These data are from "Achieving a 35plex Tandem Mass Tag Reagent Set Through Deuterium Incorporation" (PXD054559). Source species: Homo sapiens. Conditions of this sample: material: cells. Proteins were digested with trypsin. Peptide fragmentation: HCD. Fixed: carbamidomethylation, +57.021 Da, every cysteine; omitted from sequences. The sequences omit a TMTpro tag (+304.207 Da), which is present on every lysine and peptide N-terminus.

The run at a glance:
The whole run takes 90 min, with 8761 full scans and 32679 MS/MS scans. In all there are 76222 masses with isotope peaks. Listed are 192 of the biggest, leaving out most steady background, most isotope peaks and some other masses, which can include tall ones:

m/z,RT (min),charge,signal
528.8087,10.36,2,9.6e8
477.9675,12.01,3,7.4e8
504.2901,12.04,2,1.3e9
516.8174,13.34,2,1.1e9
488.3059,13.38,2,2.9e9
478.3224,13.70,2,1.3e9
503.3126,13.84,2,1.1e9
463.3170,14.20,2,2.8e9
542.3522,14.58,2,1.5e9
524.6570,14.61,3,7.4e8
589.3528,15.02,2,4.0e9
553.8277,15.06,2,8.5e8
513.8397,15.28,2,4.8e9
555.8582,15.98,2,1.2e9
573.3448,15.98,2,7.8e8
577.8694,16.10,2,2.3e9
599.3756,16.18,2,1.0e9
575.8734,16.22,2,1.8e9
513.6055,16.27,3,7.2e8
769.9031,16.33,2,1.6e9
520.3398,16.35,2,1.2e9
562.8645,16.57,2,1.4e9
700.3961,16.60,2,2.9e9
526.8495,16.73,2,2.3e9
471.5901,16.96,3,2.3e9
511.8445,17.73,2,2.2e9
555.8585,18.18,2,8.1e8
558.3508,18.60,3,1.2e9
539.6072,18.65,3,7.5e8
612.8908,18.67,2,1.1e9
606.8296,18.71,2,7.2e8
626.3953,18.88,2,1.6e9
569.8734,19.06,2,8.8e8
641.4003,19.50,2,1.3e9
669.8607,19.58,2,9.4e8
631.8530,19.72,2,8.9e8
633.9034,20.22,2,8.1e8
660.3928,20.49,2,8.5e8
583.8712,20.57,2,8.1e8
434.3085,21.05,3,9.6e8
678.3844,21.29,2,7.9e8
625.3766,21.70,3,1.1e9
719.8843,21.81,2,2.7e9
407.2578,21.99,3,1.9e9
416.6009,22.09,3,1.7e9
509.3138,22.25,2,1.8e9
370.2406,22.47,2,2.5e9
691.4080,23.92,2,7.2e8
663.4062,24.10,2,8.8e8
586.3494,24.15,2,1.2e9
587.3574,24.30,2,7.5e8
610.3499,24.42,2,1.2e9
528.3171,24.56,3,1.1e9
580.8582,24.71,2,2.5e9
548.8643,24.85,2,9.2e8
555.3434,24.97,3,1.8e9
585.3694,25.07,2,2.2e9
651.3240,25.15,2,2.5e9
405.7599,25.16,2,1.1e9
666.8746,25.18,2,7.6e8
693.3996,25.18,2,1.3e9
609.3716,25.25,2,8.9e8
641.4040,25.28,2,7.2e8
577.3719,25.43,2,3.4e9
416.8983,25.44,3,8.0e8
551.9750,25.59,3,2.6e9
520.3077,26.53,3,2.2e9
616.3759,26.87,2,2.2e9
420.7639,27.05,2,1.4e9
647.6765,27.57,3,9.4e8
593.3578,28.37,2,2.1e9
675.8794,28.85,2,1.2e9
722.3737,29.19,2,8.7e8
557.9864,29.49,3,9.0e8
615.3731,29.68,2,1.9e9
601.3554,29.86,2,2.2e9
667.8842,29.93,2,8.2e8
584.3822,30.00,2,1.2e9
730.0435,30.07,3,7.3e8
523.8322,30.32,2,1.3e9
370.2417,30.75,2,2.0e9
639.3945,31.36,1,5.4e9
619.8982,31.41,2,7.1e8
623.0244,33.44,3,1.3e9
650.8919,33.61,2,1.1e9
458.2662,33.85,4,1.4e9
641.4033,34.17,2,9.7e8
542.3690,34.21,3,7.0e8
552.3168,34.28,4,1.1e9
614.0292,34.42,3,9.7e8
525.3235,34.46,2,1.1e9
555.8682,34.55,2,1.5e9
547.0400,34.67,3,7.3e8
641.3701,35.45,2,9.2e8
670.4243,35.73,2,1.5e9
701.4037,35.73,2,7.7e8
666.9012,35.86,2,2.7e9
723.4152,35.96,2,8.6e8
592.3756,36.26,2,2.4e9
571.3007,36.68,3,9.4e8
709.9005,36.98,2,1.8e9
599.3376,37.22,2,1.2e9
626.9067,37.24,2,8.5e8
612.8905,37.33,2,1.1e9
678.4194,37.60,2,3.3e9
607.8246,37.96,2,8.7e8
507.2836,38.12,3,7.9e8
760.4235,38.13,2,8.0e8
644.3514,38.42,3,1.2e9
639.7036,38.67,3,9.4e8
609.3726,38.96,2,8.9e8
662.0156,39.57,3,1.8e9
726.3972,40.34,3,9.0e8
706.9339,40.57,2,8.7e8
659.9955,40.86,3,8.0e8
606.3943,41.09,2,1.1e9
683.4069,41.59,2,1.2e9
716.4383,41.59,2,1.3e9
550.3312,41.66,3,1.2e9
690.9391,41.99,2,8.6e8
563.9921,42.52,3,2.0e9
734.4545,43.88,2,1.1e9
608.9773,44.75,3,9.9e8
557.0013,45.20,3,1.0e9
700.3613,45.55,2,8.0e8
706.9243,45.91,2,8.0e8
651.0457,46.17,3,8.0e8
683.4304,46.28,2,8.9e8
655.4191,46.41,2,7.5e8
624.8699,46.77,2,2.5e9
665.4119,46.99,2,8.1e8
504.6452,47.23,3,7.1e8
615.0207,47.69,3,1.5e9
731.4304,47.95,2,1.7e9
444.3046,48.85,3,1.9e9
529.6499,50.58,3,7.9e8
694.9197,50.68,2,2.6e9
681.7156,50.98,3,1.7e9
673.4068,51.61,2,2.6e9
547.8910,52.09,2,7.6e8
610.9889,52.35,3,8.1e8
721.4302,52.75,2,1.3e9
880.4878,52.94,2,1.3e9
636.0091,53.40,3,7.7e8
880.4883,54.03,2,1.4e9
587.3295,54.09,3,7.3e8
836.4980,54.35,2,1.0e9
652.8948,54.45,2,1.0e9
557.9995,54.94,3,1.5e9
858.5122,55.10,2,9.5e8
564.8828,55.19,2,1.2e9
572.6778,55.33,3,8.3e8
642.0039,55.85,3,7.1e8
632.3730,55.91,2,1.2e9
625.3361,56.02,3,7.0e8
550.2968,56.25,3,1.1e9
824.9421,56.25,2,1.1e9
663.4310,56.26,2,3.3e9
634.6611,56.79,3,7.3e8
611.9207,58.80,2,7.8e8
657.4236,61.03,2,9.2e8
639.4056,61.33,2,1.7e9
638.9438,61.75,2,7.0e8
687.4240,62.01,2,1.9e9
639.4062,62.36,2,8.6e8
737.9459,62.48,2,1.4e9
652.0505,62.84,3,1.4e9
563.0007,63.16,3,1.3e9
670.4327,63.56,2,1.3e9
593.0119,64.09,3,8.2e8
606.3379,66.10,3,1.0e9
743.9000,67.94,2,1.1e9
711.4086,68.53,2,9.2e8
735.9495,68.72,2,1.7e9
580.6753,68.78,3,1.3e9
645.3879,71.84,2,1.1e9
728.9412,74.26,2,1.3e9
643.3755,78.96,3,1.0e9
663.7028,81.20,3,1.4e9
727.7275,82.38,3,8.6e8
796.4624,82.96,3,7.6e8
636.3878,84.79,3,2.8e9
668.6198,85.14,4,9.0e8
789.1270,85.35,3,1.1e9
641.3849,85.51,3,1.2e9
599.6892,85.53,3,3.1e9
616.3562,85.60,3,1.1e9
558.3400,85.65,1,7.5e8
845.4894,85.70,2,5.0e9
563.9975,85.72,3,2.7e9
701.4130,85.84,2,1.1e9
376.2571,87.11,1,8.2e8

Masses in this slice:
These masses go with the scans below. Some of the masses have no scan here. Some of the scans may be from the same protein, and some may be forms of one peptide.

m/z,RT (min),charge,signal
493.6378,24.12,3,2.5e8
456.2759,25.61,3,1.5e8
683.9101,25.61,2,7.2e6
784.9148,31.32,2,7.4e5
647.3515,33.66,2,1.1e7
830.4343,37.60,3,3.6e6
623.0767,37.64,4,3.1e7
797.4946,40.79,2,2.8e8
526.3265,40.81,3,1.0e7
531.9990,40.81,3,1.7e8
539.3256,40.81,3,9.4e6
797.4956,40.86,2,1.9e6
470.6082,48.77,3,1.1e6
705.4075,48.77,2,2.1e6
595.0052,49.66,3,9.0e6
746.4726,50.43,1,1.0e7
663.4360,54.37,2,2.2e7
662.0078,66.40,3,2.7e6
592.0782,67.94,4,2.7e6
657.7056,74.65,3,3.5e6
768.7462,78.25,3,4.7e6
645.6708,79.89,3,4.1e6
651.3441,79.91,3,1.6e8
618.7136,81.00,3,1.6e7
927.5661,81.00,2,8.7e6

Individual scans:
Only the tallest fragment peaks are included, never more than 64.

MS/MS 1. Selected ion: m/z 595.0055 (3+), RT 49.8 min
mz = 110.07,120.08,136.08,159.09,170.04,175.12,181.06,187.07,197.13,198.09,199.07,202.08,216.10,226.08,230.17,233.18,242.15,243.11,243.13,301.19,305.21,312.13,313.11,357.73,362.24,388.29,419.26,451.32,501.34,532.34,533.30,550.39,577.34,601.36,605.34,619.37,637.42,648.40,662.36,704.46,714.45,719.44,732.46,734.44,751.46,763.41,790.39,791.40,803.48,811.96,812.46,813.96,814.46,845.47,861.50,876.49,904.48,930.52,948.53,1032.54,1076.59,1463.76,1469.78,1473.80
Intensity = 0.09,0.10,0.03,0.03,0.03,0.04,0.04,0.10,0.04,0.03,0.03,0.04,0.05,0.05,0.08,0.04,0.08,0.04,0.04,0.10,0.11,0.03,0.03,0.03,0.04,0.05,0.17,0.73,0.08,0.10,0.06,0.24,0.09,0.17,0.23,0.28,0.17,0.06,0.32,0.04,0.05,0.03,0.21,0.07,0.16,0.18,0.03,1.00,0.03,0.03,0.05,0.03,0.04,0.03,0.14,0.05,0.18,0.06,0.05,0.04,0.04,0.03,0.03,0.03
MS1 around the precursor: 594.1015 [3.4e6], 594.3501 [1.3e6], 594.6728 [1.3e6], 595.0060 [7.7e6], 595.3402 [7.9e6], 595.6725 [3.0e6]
What each peak is: y1 = 451.32, y2 = 550.39, y3 = 637.42, y4 = 751.46, b1 = 362.24, b2 = 419.26, b3 = 605.34, b4 = 662.36, b5 = 791.40, b6 = 904.48, b7 = 1032.54, y4-NH3 = 734.44, a3 = 577.34, a5 = 763.41, a6 = 876.49, int GE = 187.07, int NS = 202.08, int LQ = 242.15, int QN = 243.11, int EL = 243.13, Imm-W = 159.09, cleaved tag = 305.21
Top hit: GGWGELQNSVK
Match probability: 99%
Other contenders: n/a
Protein: Leukotriene A-4 hydrolase (LTA4H, P09960)

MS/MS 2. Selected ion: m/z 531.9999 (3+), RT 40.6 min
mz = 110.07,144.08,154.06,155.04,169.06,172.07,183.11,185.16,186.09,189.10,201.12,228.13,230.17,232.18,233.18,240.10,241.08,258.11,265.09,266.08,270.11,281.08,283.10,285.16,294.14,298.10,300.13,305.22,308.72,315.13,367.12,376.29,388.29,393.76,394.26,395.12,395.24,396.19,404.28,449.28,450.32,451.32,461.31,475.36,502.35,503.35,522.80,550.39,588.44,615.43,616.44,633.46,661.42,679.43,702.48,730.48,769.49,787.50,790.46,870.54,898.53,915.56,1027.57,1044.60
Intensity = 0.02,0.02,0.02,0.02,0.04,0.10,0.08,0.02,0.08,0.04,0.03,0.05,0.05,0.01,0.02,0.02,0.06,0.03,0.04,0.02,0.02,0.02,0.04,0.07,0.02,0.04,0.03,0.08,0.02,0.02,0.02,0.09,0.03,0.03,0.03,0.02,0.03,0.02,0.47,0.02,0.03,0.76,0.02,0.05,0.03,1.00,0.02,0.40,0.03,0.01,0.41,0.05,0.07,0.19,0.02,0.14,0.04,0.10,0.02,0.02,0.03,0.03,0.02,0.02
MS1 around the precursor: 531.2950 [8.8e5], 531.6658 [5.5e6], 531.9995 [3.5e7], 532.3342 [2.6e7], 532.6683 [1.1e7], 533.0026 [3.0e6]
What each peak is: y1 = 451.32, y2 = 550.39, y3 = 679.43, b1 = 404.28, b2 = 503.35, b3 = 616.44, b4 = 730.48, b5 = 787.50, b6 = 915.56, b7 = 1044.60, y3-H2O = 661.42, y4-NH3 = 790.46, y4-H2O++ = 395.24, b5-H2O = 769.49, b6-NH3 = 898.53, b7-NH3 = 1027.57, a1 = 376.29, a2 = 475.36, a3 = 588.44, a4 = 702.48, int NG-CO = 144.08, int NG = 172.07, int GQ = 186.09, int IN = 228.13, int QE-H2O = 240.10, int QE = 258.11, int ING = 285.16, int NGQ = 300.13, int GQE = 315.13, cleaved tag = 305.22
Top hit: VVINGQEVK
Match probability: 99%
Other contenders: n/a
Protein: Leukotriene A-4 hydrolase (LTA4H, P09960)

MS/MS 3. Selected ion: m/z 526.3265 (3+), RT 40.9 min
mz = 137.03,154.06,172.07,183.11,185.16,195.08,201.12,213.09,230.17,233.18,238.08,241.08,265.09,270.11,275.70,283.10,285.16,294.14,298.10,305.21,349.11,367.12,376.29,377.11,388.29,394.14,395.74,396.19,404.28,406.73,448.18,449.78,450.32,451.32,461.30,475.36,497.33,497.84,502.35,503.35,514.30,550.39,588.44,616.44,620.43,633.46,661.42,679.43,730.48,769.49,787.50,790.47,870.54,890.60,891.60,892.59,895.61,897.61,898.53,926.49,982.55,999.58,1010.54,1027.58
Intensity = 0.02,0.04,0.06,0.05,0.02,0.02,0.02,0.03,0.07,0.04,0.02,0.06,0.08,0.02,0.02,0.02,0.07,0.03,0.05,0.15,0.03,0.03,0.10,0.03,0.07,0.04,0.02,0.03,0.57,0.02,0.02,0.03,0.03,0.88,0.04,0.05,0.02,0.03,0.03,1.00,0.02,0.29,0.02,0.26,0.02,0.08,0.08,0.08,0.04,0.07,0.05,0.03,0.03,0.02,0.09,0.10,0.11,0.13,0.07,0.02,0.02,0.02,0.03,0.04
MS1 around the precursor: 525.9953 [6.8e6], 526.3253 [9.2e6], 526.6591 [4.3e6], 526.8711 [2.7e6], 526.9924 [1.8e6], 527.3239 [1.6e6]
Compared with scan 2, the neutral mass is about 17.02 Da lighter. Recurring here: that scan's b1, b2, b3, b4, b5, y1, y2 and y3. Shifted by that mass: scan 2's b6 to 898.53, b7 to 1027.58.
What each peak is: y1 = 451.32, y2 = 550.39, y2++ = 275.70, y3 = 679.43, y4 = 790.47, y4++ = 395.74, b1 = 404.28, b2 = 503.35, b3 = 616.44, b4 = 730.48, b5 = 787.50, b6 = 898.53, b7 = 1027.58, y3-H2O = 661.42, b5-H2O = 769.49, b7-NH3 = 1010.54, a1 = 376.29, a2 = 475.36, a3 = 588.44, a6 = 870.54, a7 = 999.58, int NG = 172.07, int Q[Ammonia-loss]E-CO = 213.09, int Q[Ammonia-loss]E = 241.08, int NGQ[Ammonia-loss] = 283.10, int ING = 285.16, int GQ[Ammonia-loss]E = 298.10, int INGQ[Ammonia-loss] = 396.19, cleaved tag = 305.21
Top hit: VVINGQ[Ammonia-loss]EVK
Match probability: 90%
Other contenders: n/a
Protein: Leukotriene A-4 hydrolase (LTA4H, P09960)

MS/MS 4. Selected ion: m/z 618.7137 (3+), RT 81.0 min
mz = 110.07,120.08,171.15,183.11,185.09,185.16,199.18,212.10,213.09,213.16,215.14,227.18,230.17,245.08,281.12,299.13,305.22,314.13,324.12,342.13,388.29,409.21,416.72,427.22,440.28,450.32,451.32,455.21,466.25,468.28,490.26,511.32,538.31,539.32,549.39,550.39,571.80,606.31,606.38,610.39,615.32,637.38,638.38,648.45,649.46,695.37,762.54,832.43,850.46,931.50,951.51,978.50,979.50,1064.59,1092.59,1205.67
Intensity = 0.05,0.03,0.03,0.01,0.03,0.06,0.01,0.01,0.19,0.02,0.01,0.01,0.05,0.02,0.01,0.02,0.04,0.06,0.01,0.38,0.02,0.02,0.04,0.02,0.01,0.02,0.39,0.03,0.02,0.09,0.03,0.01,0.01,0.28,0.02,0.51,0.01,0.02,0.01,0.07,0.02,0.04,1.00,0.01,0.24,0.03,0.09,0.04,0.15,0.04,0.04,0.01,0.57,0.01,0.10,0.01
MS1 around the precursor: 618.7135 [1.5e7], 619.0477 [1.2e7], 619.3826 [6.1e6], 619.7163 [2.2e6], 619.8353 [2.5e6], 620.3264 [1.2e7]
What each peak is: y1 = 451.32, y2 = 550.39, y3 = 649.46, y4 = 762.54, b1 = 468.28, b2 = 539.32, b3 = 638.38, b5 = 850.46, b6 = 979.50, b7 = 1092.59, b8 = 1205.67, a1 = 440.28, a2 = 511.32, a3 = 610.39, a6 = 951.51, a7 = 1064.59, int PD-CO = 185.09, int LV-CO = 185.16, int IL-CO = 199.18, int PD = 213.09, int LV = 213.16, int IL = 227.18, int DE = 245.08, int PDE-H2O = 324.12, int PDE = 342.13, int PDEI = 455.21, cleaved tag = 305.22
Top hit: YAVPDEILVVK
Match probability: 99%
Other contenders: n/a
Protein: Acetyl-coenzyme A synthetase 2-like, mitochondrial (ACSS1, Q9NUB1)

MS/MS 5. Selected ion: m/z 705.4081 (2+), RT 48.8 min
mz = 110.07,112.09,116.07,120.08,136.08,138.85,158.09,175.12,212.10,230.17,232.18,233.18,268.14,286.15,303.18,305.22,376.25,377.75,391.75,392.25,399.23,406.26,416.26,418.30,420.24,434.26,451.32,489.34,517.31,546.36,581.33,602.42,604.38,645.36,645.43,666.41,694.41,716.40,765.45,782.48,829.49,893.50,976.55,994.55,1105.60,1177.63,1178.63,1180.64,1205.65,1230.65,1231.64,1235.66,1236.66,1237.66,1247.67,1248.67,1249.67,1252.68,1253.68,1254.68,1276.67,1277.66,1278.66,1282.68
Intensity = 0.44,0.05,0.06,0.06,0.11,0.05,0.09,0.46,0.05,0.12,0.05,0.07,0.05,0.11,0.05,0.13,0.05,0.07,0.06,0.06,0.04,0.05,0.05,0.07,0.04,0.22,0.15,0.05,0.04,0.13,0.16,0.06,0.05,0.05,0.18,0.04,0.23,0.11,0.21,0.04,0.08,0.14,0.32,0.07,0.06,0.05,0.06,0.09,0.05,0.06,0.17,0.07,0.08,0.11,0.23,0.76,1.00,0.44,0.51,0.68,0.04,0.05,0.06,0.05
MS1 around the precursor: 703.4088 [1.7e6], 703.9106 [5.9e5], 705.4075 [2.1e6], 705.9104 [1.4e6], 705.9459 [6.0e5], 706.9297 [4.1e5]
What each peak is: y1 = 175.12, y2 = 303.18, y3 = 416.26, y4 = 517.31, y5 = 645.36, y6 = 716.40, y7 = 829.49, y8 = 976.55, b1 = 434.26, b2 = 581.33, b3 = 694.41, b4 = 765.45, b5 = 893.50, b6 = 994.55, y1-NH3 = 158.09, y2-NH3 = 286.15, y3-NH3 = 399.23, a1 = 406.26, a3 = 666.41, Imm-R-NH3 = 112.09, Imm-F = 120.08, cleaved tag = 305.22
Top hit: EFLAQTLQR
Match probability: 99%
Other contenders: n/a
Protein: Leukotriene A-4 hydrolase (LTA4H, P09960)

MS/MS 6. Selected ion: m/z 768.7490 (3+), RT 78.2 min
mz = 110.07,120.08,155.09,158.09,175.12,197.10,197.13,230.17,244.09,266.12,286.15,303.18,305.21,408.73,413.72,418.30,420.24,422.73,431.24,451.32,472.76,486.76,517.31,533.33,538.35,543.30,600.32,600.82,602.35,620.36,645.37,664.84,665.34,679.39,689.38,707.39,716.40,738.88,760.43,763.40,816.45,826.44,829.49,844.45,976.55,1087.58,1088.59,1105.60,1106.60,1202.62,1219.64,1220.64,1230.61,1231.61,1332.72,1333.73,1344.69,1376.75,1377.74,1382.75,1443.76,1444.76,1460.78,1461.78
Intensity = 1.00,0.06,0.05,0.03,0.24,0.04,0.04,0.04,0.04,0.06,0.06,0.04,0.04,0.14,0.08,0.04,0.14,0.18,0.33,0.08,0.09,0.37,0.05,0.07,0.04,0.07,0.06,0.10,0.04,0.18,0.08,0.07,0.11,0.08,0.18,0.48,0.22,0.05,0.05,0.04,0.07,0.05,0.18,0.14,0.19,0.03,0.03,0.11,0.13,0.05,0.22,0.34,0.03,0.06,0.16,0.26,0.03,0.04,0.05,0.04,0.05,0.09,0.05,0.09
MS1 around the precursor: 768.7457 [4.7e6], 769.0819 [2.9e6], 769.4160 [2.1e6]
Against scan 5, this peptide measures about 894.42 Da heavier. Recurring here: scan 5's y1, y2, y4, y5, y6, y7 and y8.
What each peak is: y1 = 175.12, y2 = 303.18, y4 = 517.31, y5 = 645.37, y6 = 716.40, y7 = 829.49, y8 = 976.55, y9 = 1105.60, y10 = 1219.64, y11 = 1332.72, y12 = 1460.78, b1 = 420.24, b2 = 533.33, b3 = 620.36, b4 = 707.39, b5 = 844.45, b5++ = 422.73, b6++ = 486.76, b7++ = 543.30, b8++ = 600.32, b9++ = 664.84, y1-NH3 = 158.09, y2-NH3 = 286.15, y9-H2O = 1087.58, y10-NH3 = 1202.62, y12-NH3 = 1443.76, b3-H2O = 602.35, b4-H2O = 689.38, b5-H2O = 826.44, b5-H2O++ = 413.72, a4 = 679.39, a5 = 816.45, int NE = 244.09, int HQ = 266.12, Imm-H = 110.07, Imm-F = 120.08, cleaved tag = 305.21, b9++ M+1 = 665.34, y9-H2O M+1 = 1088.59, y9 M+1 = 1106.60
Top hit: DLSSHQLNEFLAQTLQR
Match probability: 99%
Other contenders: n/a
Protein: Leukotriene A-4 hydrolase (LTA4H, P09960)

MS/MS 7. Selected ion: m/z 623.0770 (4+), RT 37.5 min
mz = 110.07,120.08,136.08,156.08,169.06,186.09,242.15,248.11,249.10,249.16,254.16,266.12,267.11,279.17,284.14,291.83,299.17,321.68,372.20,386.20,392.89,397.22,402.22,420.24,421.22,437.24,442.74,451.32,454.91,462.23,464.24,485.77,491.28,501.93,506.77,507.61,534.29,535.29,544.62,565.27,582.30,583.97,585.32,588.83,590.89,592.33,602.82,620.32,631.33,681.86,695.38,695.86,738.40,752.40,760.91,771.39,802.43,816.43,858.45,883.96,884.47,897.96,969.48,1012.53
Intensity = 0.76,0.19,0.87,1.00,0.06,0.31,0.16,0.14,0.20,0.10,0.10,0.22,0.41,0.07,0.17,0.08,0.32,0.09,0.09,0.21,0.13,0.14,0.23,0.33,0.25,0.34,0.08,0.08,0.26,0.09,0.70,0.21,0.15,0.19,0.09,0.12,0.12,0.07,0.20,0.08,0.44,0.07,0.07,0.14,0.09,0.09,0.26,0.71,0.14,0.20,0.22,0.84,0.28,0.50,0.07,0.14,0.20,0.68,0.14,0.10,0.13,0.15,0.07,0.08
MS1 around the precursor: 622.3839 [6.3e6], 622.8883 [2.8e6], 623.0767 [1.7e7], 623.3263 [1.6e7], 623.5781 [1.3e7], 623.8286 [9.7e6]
What each peak is: y1 = 156.08, y2 = 284.14, y3 = 397.22, y5 = 582.30, y6 = 695.38, y7 = 858.45, b1 = 420.24, b2 = 491.28, b3 = 620.32, b5++ = 437.24, b6++ = 485.77, b7++ = 534.29, b8++ = 602.82, b8+++ = 402.22, b9++ = 631.33, b9+++ = 421.22, b10++ = 695.86, b10+++ = 464.24, b11++ = 752.40, b11+++ = 501.93, b12++ = 816.43, b12+++ = 544.62, b13++ = 897.96, y2-H2O = 266.12, y2-NH3 = 267.11, y5-NH3 = 565.27, y8-NH3 = 969.48, a3 = 592.33, int GQ = 186.09, int LQ = 242.15, int PR = 254.16, int LGQ = 299.17, int QYLG = 462.23, int PRPPH = 585.32, Imm-H = 110.07, Imm-Y = 136.08
Top hit: DAEPRPPHGELQYLGQIQH
Match probability: 99%
Other contenders: n/a
Protein: Thymidylate synthase (TYMS, P04818)

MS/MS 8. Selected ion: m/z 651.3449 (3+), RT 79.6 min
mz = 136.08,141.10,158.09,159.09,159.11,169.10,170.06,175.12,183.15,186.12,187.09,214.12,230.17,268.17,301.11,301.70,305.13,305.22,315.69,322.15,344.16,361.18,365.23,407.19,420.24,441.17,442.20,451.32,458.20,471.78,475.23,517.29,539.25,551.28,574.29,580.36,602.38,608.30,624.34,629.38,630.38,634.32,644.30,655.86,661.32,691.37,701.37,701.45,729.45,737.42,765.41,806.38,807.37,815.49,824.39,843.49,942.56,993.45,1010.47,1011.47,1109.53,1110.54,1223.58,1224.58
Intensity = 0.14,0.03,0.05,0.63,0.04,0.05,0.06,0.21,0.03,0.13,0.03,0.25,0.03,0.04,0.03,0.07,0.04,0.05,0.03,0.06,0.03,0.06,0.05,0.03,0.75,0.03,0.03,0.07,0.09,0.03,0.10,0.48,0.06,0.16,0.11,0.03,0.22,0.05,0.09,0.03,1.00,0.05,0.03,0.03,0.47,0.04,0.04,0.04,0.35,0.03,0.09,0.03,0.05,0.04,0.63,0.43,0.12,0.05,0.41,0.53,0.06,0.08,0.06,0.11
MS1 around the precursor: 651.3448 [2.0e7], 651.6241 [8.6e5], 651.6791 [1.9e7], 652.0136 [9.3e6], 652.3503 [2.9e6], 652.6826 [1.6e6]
What each peak is: y1 = 175.12, y3 = 361.18, y4 = 475.23, y5 = 574.29, y6 = 661.32, y7 = 824.39, y8 = 1010.47, y9 = 1109.53, y10 = 1223.58, b1 = 420.24, b2 = 517.29, b3 = 630.38, b4 = 729.45, b5 = 843.49, b6 = 942.56, y1-NH3 = 158.09, y3-NH3 = 344.16, y4-NH3 = 458.20, y6-NH3 = 644.30, y7-H2O = 806.38, y7-NH3 = 807.37, y8-NH3 = 993.45, a3 = 602.38, a4 = 701.45, a5 = 815.49, int VN-CO = 186.12, int VN = 214.12, int NGE = 301.11, Imm-Y = 136.08, Imm-W = 159.09, cleaved tag = 305.22, y8 M+1 = 1011.47
Top hit: DPIVNVWYSVNGER
Match probability: 99%
Other contenders: n/a
Protein: Eukaryotic translation initiation factor 3 subunit I (EIF3I, Q13347)

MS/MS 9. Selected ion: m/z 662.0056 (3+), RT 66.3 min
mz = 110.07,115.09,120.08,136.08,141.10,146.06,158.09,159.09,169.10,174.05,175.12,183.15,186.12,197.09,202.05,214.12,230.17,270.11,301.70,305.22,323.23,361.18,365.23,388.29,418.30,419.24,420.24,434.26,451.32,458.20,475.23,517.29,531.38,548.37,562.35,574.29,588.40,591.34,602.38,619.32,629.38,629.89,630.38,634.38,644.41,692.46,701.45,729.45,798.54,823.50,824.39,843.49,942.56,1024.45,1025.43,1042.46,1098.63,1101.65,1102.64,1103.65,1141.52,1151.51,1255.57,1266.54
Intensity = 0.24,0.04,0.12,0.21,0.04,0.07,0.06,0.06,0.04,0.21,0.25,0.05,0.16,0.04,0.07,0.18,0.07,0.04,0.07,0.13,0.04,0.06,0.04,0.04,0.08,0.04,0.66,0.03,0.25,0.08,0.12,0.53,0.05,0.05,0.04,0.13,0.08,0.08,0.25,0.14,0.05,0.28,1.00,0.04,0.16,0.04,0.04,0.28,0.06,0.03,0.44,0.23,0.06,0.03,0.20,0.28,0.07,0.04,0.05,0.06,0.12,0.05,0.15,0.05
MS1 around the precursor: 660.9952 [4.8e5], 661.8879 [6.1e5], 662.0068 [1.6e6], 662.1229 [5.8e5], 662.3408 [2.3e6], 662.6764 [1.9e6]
Against scan 8, the neutral mass is about 31.98 Da heavier. The peaks in common include that scan's b4, b5, b6, y1, y3, y4, y5 and y7. Moved by the same mass: scan 8's y8 to 1042.46, y9 to 1141.52, y10 to 1255.57.
What each peak is: y1 = 175.12, y3 = 361.18, y4 = 475.23, y5 = 574.29, y7 = 824.39, y8 = 1042.46, y9 = 1141.52, y10 = 1255.57, b1 = 420.24, b2 = 517.29, b3 = 630.38, b4 = 729.45, b5 = 843.49, b6 = 942.56, y1-NH3 = 158.09, y4-NH3 = 458.20, y8-H2O = 1024.45, y8-NH3 = 1025.43, a3 = 602.38, a4 = 701.45, int VN-CO = 186.12, int VN = 214.12, Imm-Y = 136.08, Imm-W = 159.09, cleaved tag = 305.22
Top hit: DPIVNVW[Dioxidation]YSVNGER
Match probability: 90%
Other contenders: n/a
Protein: Eukaryotic translation initiation factor 3 subunit I (EIF3I, Q13347)

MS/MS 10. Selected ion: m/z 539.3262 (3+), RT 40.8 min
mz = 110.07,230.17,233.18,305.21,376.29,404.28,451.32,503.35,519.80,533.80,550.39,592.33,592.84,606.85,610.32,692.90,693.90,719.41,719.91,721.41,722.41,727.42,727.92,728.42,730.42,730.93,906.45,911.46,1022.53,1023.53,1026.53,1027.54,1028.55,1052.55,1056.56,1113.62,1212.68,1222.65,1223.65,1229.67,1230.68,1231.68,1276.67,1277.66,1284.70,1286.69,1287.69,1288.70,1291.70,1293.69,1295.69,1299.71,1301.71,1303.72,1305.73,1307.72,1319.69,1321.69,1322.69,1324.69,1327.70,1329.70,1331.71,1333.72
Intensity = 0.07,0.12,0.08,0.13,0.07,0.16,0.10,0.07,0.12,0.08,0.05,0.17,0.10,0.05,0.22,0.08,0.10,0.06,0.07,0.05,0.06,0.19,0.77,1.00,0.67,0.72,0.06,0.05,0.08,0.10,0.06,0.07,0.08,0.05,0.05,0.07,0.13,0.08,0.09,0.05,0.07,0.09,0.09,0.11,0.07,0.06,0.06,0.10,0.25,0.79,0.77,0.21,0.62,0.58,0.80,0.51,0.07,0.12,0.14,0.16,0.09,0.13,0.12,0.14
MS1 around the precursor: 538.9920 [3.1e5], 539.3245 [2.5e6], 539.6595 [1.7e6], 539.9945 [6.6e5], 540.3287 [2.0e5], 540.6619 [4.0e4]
What each peak is: nothing assigned
Top hit: no reliable match

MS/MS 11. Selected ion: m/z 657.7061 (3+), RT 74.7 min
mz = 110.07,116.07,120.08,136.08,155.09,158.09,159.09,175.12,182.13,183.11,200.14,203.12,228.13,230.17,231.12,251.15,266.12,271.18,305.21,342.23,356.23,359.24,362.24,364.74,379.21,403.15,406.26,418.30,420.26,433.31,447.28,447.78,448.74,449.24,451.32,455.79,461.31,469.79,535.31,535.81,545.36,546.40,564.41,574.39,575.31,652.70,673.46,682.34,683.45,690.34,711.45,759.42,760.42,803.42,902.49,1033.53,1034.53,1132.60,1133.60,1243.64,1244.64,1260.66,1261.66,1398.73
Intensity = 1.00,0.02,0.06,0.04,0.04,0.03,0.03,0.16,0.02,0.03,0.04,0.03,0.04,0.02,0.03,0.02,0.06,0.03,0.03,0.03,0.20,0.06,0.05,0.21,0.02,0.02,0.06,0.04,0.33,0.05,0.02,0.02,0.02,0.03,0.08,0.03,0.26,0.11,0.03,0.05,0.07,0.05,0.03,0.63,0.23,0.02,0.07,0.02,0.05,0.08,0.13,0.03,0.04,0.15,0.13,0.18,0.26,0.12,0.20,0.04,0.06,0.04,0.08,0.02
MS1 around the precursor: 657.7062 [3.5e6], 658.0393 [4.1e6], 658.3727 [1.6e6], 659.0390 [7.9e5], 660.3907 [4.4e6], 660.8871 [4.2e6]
What each peak is: y1 = 175.12, y3 = 359.24, y5 = 575.31, y6 = 690.34, y7 = 803.42, y8 = 902.49, y9 = 1033.53, y10 = 1132.60, y11 = 1260.66, b1 = 362.24, b2 = 461.31, b3 = 574.39, b4 = 711.45, b4++ = 356.23, b5++ = 420.26, b6++ = 469.79, b7++ = 535.31, y1-NH3 = 158.09, y2-NH3 = 271.18, y11-NH3 = 1243.64, a2 = 433.31, a3 = 546.40, a4 = 683.45, int QV-CO = 200.14, int VM-CO = 203.12, int QV = 228.13, int VM = 231.12, int LH = 251.15, int HQ = 266.12, int LHQ = 379.21, int DSEA = 403.15, Imm-H = 110.07, cleaved tag = 305.21
Top hit: GVLHQVMVLDSEALR
Match probability: 99%
Other contenders: n/a
Protein: DnaJ homolog subfamily C member 11 (DNAJC11, Q9NVH1)

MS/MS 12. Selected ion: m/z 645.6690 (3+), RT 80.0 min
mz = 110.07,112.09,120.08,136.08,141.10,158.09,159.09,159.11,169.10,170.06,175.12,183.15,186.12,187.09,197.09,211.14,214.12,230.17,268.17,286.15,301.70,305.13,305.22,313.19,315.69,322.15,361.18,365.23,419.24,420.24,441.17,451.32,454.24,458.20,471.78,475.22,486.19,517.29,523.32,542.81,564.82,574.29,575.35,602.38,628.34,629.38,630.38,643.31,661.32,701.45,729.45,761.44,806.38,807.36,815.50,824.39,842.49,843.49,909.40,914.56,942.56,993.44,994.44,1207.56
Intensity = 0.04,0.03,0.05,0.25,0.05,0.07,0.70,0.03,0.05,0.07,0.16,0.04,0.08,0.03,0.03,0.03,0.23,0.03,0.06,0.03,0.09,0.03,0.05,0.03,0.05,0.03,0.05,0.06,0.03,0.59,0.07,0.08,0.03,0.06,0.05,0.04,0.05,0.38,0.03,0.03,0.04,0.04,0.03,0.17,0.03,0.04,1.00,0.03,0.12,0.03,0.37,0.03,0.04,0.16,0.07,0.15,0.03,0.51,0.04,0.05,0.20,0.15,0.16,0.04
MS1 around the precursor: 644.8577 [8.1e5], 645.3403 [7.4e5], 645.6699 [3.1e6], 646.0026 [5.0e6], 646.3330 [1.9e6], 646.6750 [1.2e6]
What each peak is: nothing assigned
Top hit: unknown

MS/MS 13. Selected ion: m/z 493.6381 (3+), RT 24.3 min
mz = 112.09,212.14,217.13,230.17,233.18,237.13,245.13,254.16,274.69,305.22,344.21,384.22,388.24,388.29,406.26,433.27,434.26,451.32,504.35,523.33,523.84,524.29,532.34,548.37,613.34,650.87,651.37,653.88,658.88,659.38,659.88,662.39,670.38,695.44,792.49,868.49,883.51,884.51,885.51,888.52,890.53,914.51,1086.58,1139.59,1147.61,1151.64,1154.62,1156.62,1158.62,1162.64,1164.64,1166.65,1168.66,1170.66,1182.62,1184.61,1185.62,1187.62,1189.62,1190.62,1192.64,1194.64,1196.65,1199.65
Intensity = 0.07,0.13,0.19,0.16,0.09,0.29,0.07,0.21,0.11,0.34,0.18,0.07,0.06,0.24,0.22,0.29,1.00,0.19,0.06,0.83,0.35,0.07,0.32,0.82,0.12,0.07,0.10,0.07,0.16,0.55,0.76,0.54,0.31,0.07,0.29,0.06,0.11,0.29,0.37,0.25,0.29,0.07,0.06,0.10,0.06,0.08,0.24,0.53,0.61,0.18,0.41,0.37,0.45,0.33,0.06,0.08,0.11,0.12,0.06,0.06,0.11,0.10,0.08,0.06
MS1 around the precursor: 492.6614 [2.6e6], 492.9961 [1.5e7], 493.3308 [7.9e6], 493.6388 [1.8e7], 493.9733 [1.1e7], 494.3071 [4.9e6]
What each peak is: y1 = 451.32, y2 = 548.37, y2++ = 274.69, y3 = 695.44, y4 = 792.49, y6++ = 523.33, b1 = 434.26, b3++ = 344.21, y4-NH3++ = 388.24, b3-NH3 = 670.38, b4-NH3++ = 384.22, b5-NH3 = 914.51, a1 = 406.26, Imm-R-NH3 = 112.09, cleaved tag = 305.22
Top hit: EPRPFPK
Match probability: 99%
Other contenders: n/a
Protein: Thymidylate synthase (TYMS, P04818)

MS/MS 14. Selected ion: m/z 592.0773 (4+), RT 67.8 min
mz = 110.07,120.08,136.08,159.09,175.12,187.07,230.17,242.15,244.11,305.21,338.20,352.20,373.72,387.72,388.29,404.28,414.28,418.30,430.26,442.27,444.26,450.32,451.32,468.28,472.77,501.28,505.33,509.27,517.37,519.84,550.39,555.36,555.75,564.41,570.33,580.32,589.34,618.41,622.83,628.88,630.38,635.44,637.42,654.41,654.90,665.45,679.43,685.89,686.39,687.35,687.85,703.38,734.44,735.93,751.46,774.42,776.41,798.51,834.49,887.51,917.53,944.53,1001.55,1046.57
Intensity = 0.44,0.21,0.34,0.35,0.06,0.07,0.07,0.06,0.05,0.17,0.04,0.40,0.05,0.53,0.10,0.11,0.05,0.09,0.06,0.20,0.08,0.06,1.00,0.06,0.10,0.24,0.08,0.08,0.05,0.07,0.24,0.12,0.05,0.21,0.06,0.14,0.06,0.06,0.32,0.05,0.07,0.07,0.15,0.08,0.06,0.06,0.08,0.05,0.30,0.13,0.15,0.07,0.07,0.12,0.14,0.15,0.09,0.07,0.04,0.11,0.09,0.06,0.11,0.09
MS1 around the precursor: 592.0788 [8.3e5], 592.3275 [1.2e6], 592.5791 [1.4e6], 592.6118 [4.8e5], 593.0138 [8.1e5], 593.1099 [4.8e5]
Relative to scan 1, the neutral mass is about 582.29 Da heavier. Recurring here: scan 1's y1, y2, y3 and y4. Moved by the same mass: scan 1's b1 to 944.53 (b6 here), b2 to 1001.55 (b7 here).
What each peak is: y1 = 451.32, y2 = 550.39, y3 = 637.42, y4 = 751.46, b1 = 442.27, b2 = 589.34, b3 = 703.38, b3++ = 352.20, b4 = 774.42, b4++ = 387.72, b5 = 887.51, b5++ = 444.26, b6 = 944.53, b6++ = 472.77, b7 = 1001.55, b7++ = 501.28, b9++ = 622.83, b10++ = 687.35, y4-NH3 = 734.44, a1 = 414.28, int GE = 187.07, int LQ = 242.15, int GW = 244.11, Imm-H = 110.07, Imm-F = 120.08, Imm-W = 159.09, cleaved tag = 305.21, b10++ M+1 = 687.85
Top hit: HFNALGGWGELQNSVK
Match probability: 99%
Other contenders: n/a
Protein: Leukotriene A-4 hydrolase (LTA4H, P09960)

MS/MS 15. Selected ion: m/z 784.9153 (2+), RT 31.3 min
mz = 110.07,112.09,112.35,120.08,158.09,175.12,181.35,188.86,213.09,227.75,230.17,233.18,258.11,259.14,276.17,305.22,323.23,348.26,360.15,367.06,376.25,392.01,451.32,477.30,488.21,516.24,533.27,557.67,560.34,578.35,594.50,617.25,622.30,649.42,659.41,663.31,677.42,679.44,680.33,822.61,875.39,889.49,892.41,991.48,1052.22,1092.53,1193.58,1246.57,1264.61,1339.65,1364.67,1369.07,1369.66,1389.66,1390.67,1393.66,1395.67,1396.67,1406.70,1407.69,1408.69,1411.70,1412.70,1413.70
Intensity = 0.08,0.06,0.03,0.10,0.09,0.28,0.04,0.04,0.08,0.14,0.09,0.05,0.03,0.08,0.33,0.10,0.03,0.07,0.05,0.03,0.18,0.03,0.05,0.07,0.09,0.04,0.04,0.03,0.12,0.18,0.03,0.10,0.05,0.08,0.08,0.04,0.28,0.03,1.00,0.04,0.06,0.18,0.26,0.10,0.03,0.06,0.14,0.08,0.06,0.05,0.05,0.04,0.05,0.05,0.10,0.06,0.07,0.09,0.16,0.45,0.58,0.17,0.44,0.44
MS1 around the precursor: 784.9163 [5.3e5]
What each peak is: y1 = 175.12, y2 = 276.17, y4 = 533.27, y5 = 680.33, y7 = 892.41, y8 = 991.48, y9 = 1092.53, y10 = 1193.58, b1 = 376.25, b2 = 477.30, b3 = 578.35, b4 = 677.42, b6 = 889.49, y1-NH3 = 158.09, y2-NH3 = 259.14, y4-NH3 = 516.24, y5-NH3 = 663.31, y7-NH3 = 875.39, b3-H2O = 560.34, b4-H2O = 659.41, a1 = 348.26, a4 = 649.42, int PD = 213.09, int QE = 258.11, int PDF = 360.15, int PDFQ = 488.21, int PDFQE = 617.25, Imm-R-NH3 = 112.09, Imm-F = 120.08, cleaved tag = 305.22
Top hit: ATTVPDFQETR
Match probability: 99%
Other contenders: n/a
Protein: Endophilin-B2 (SH3GLB2, Q9NR46)

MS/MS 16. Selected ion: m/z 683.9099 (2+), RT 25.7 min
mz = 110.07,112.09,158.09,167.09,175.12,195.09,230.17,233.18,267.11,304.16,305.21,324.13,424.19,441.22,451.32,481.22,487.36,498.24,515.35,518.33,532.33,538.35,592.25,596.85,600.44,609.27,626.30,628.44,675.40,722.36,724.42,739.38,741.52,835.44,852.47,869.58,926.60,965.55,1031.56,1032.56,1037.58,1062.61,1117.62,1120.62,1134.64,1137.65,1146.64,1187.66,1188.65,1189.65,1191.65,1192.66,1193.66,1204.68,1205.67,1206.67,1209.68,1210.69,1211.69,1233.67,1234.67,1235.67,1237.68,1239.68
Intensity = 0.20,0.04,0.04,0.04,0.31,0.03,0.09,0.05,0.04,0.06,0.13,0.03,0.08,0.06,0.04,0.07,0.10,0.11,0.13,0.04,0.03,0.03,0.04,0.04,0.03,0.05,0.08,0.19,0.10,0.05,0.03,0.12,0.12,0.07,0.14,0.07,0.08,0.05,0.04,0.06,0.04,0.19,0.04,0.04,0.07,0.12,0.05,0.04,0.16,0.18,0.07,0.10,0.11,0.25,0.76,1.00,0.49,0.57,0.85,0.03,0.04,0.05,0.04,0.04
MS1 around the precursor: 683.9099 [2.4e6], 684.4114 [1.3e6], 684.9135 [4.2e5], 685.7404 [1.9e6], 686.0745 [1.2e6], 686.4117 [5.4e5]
What each peak is: y1 = 175.12, y2 = 304.16, y3 = 441.22, y4 = 498.24, y5 = 626.30, y6 = 739.38, y7 = 852.47, y8 = 965.55, b2 = 515.35, b3 = 628.44, b4 = 741.52, b5 = 869.58, b6 = 926.60, b7++ = 532.33, b8++ = 596.85, y1-NH3 = 158.09, y3-NH3 = 424.19, y4-NH3 = 481.22, y5-NH3 = 609.27, y6-NH3 = 722.36, y7-NH3 = 835.44, a2 = 487.36, a3 = 600.44, prec-NH3++ = 675.40, int GHE = 324.13, Imm-H = 110.07, Imm-R-NH3 = 112.09, cleaved tag = 305.21
Top hit: PILLQGHER
Match probability: 99%
Other contenders: n/a
Protein: Eukaryotic translation initiation factor 3 subunit I (EIF3I, Q13347)

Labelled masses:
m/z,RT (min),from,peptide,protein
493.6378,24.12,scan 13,EPRPFPK,TYMS
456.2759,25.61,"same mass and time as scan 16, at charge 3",PILLQGHER,EIF3I
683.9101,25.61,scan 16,PILLQGHER,EIF3I
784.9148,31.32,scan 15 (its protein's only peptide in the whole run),ATTVPDFQETR,SH3GLB2 (rests on one peptide)
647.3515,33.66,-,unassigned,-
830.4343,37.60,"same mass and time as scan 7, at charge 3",DAEPRPPHGELQYLGQIQH,TYMS
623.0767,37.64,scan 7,DAEPRPPHGELQYLGQIQH,TYMS
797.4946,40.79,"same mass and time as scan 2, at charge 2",VVINGQEVK,LTA4H
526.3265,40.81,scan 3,VVINGQ[Ammonia-loss]EVK,LTA4H
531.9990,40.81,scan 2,VVINGQEVK,LTA4H
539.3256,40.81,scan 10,unassigned,-
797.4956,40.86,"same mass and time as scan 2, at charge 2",VVINGQEVK,LTA4H
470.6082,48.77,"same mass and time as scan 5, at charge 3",EFLAQTLQR,LTA4H
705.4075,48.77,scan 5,EFLAQTLQR,LTA4H
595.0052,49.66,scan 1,GGWGELQNSVK,LTA4H
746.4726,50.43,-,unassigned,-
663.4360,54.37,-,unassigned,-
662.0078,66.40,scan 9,DPIVNVW[Dioxidation]YSVNGER,EIF3I
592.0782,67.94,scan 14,HFNALGGWGELQNSVK,LTA4H
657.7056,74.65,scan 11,GVLHQVMVLDSEALR,DNAJC11
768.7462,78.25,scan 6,DLSSHQLNEFLAQTLQR,LTA4H
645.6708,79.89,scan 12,unassigned,-
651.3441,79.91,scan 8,DPIVNVWYSVNGER,EIF3I
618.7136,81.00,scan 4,YAVPDEILVVK,ACSS1
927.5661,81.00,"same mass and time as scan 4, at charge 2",YAVPDEILVVK,ACSS1

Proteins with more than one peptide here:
- Scans 1, 2, 3, 5, 6 and 14: 5 peptides of Leukotriene A-4 hydrolase (LTA4H, P09960). These scans cover residues 65-73, 340-355 and 494-510 of its 611 residues.
- Scans 7 and 13: 2 peptides of Thymidylate synthase (TYMS, P04818). These scans cover residues 21-39 and 272-278 of its 313 residues.
- Scans 8, 9 and 16: 2 peptides of Eukaryotic translation initiation factor 3 subunit I (EIF3I, Q13347). These scans cover residues 3-11 and 31-44 of its 325 residues.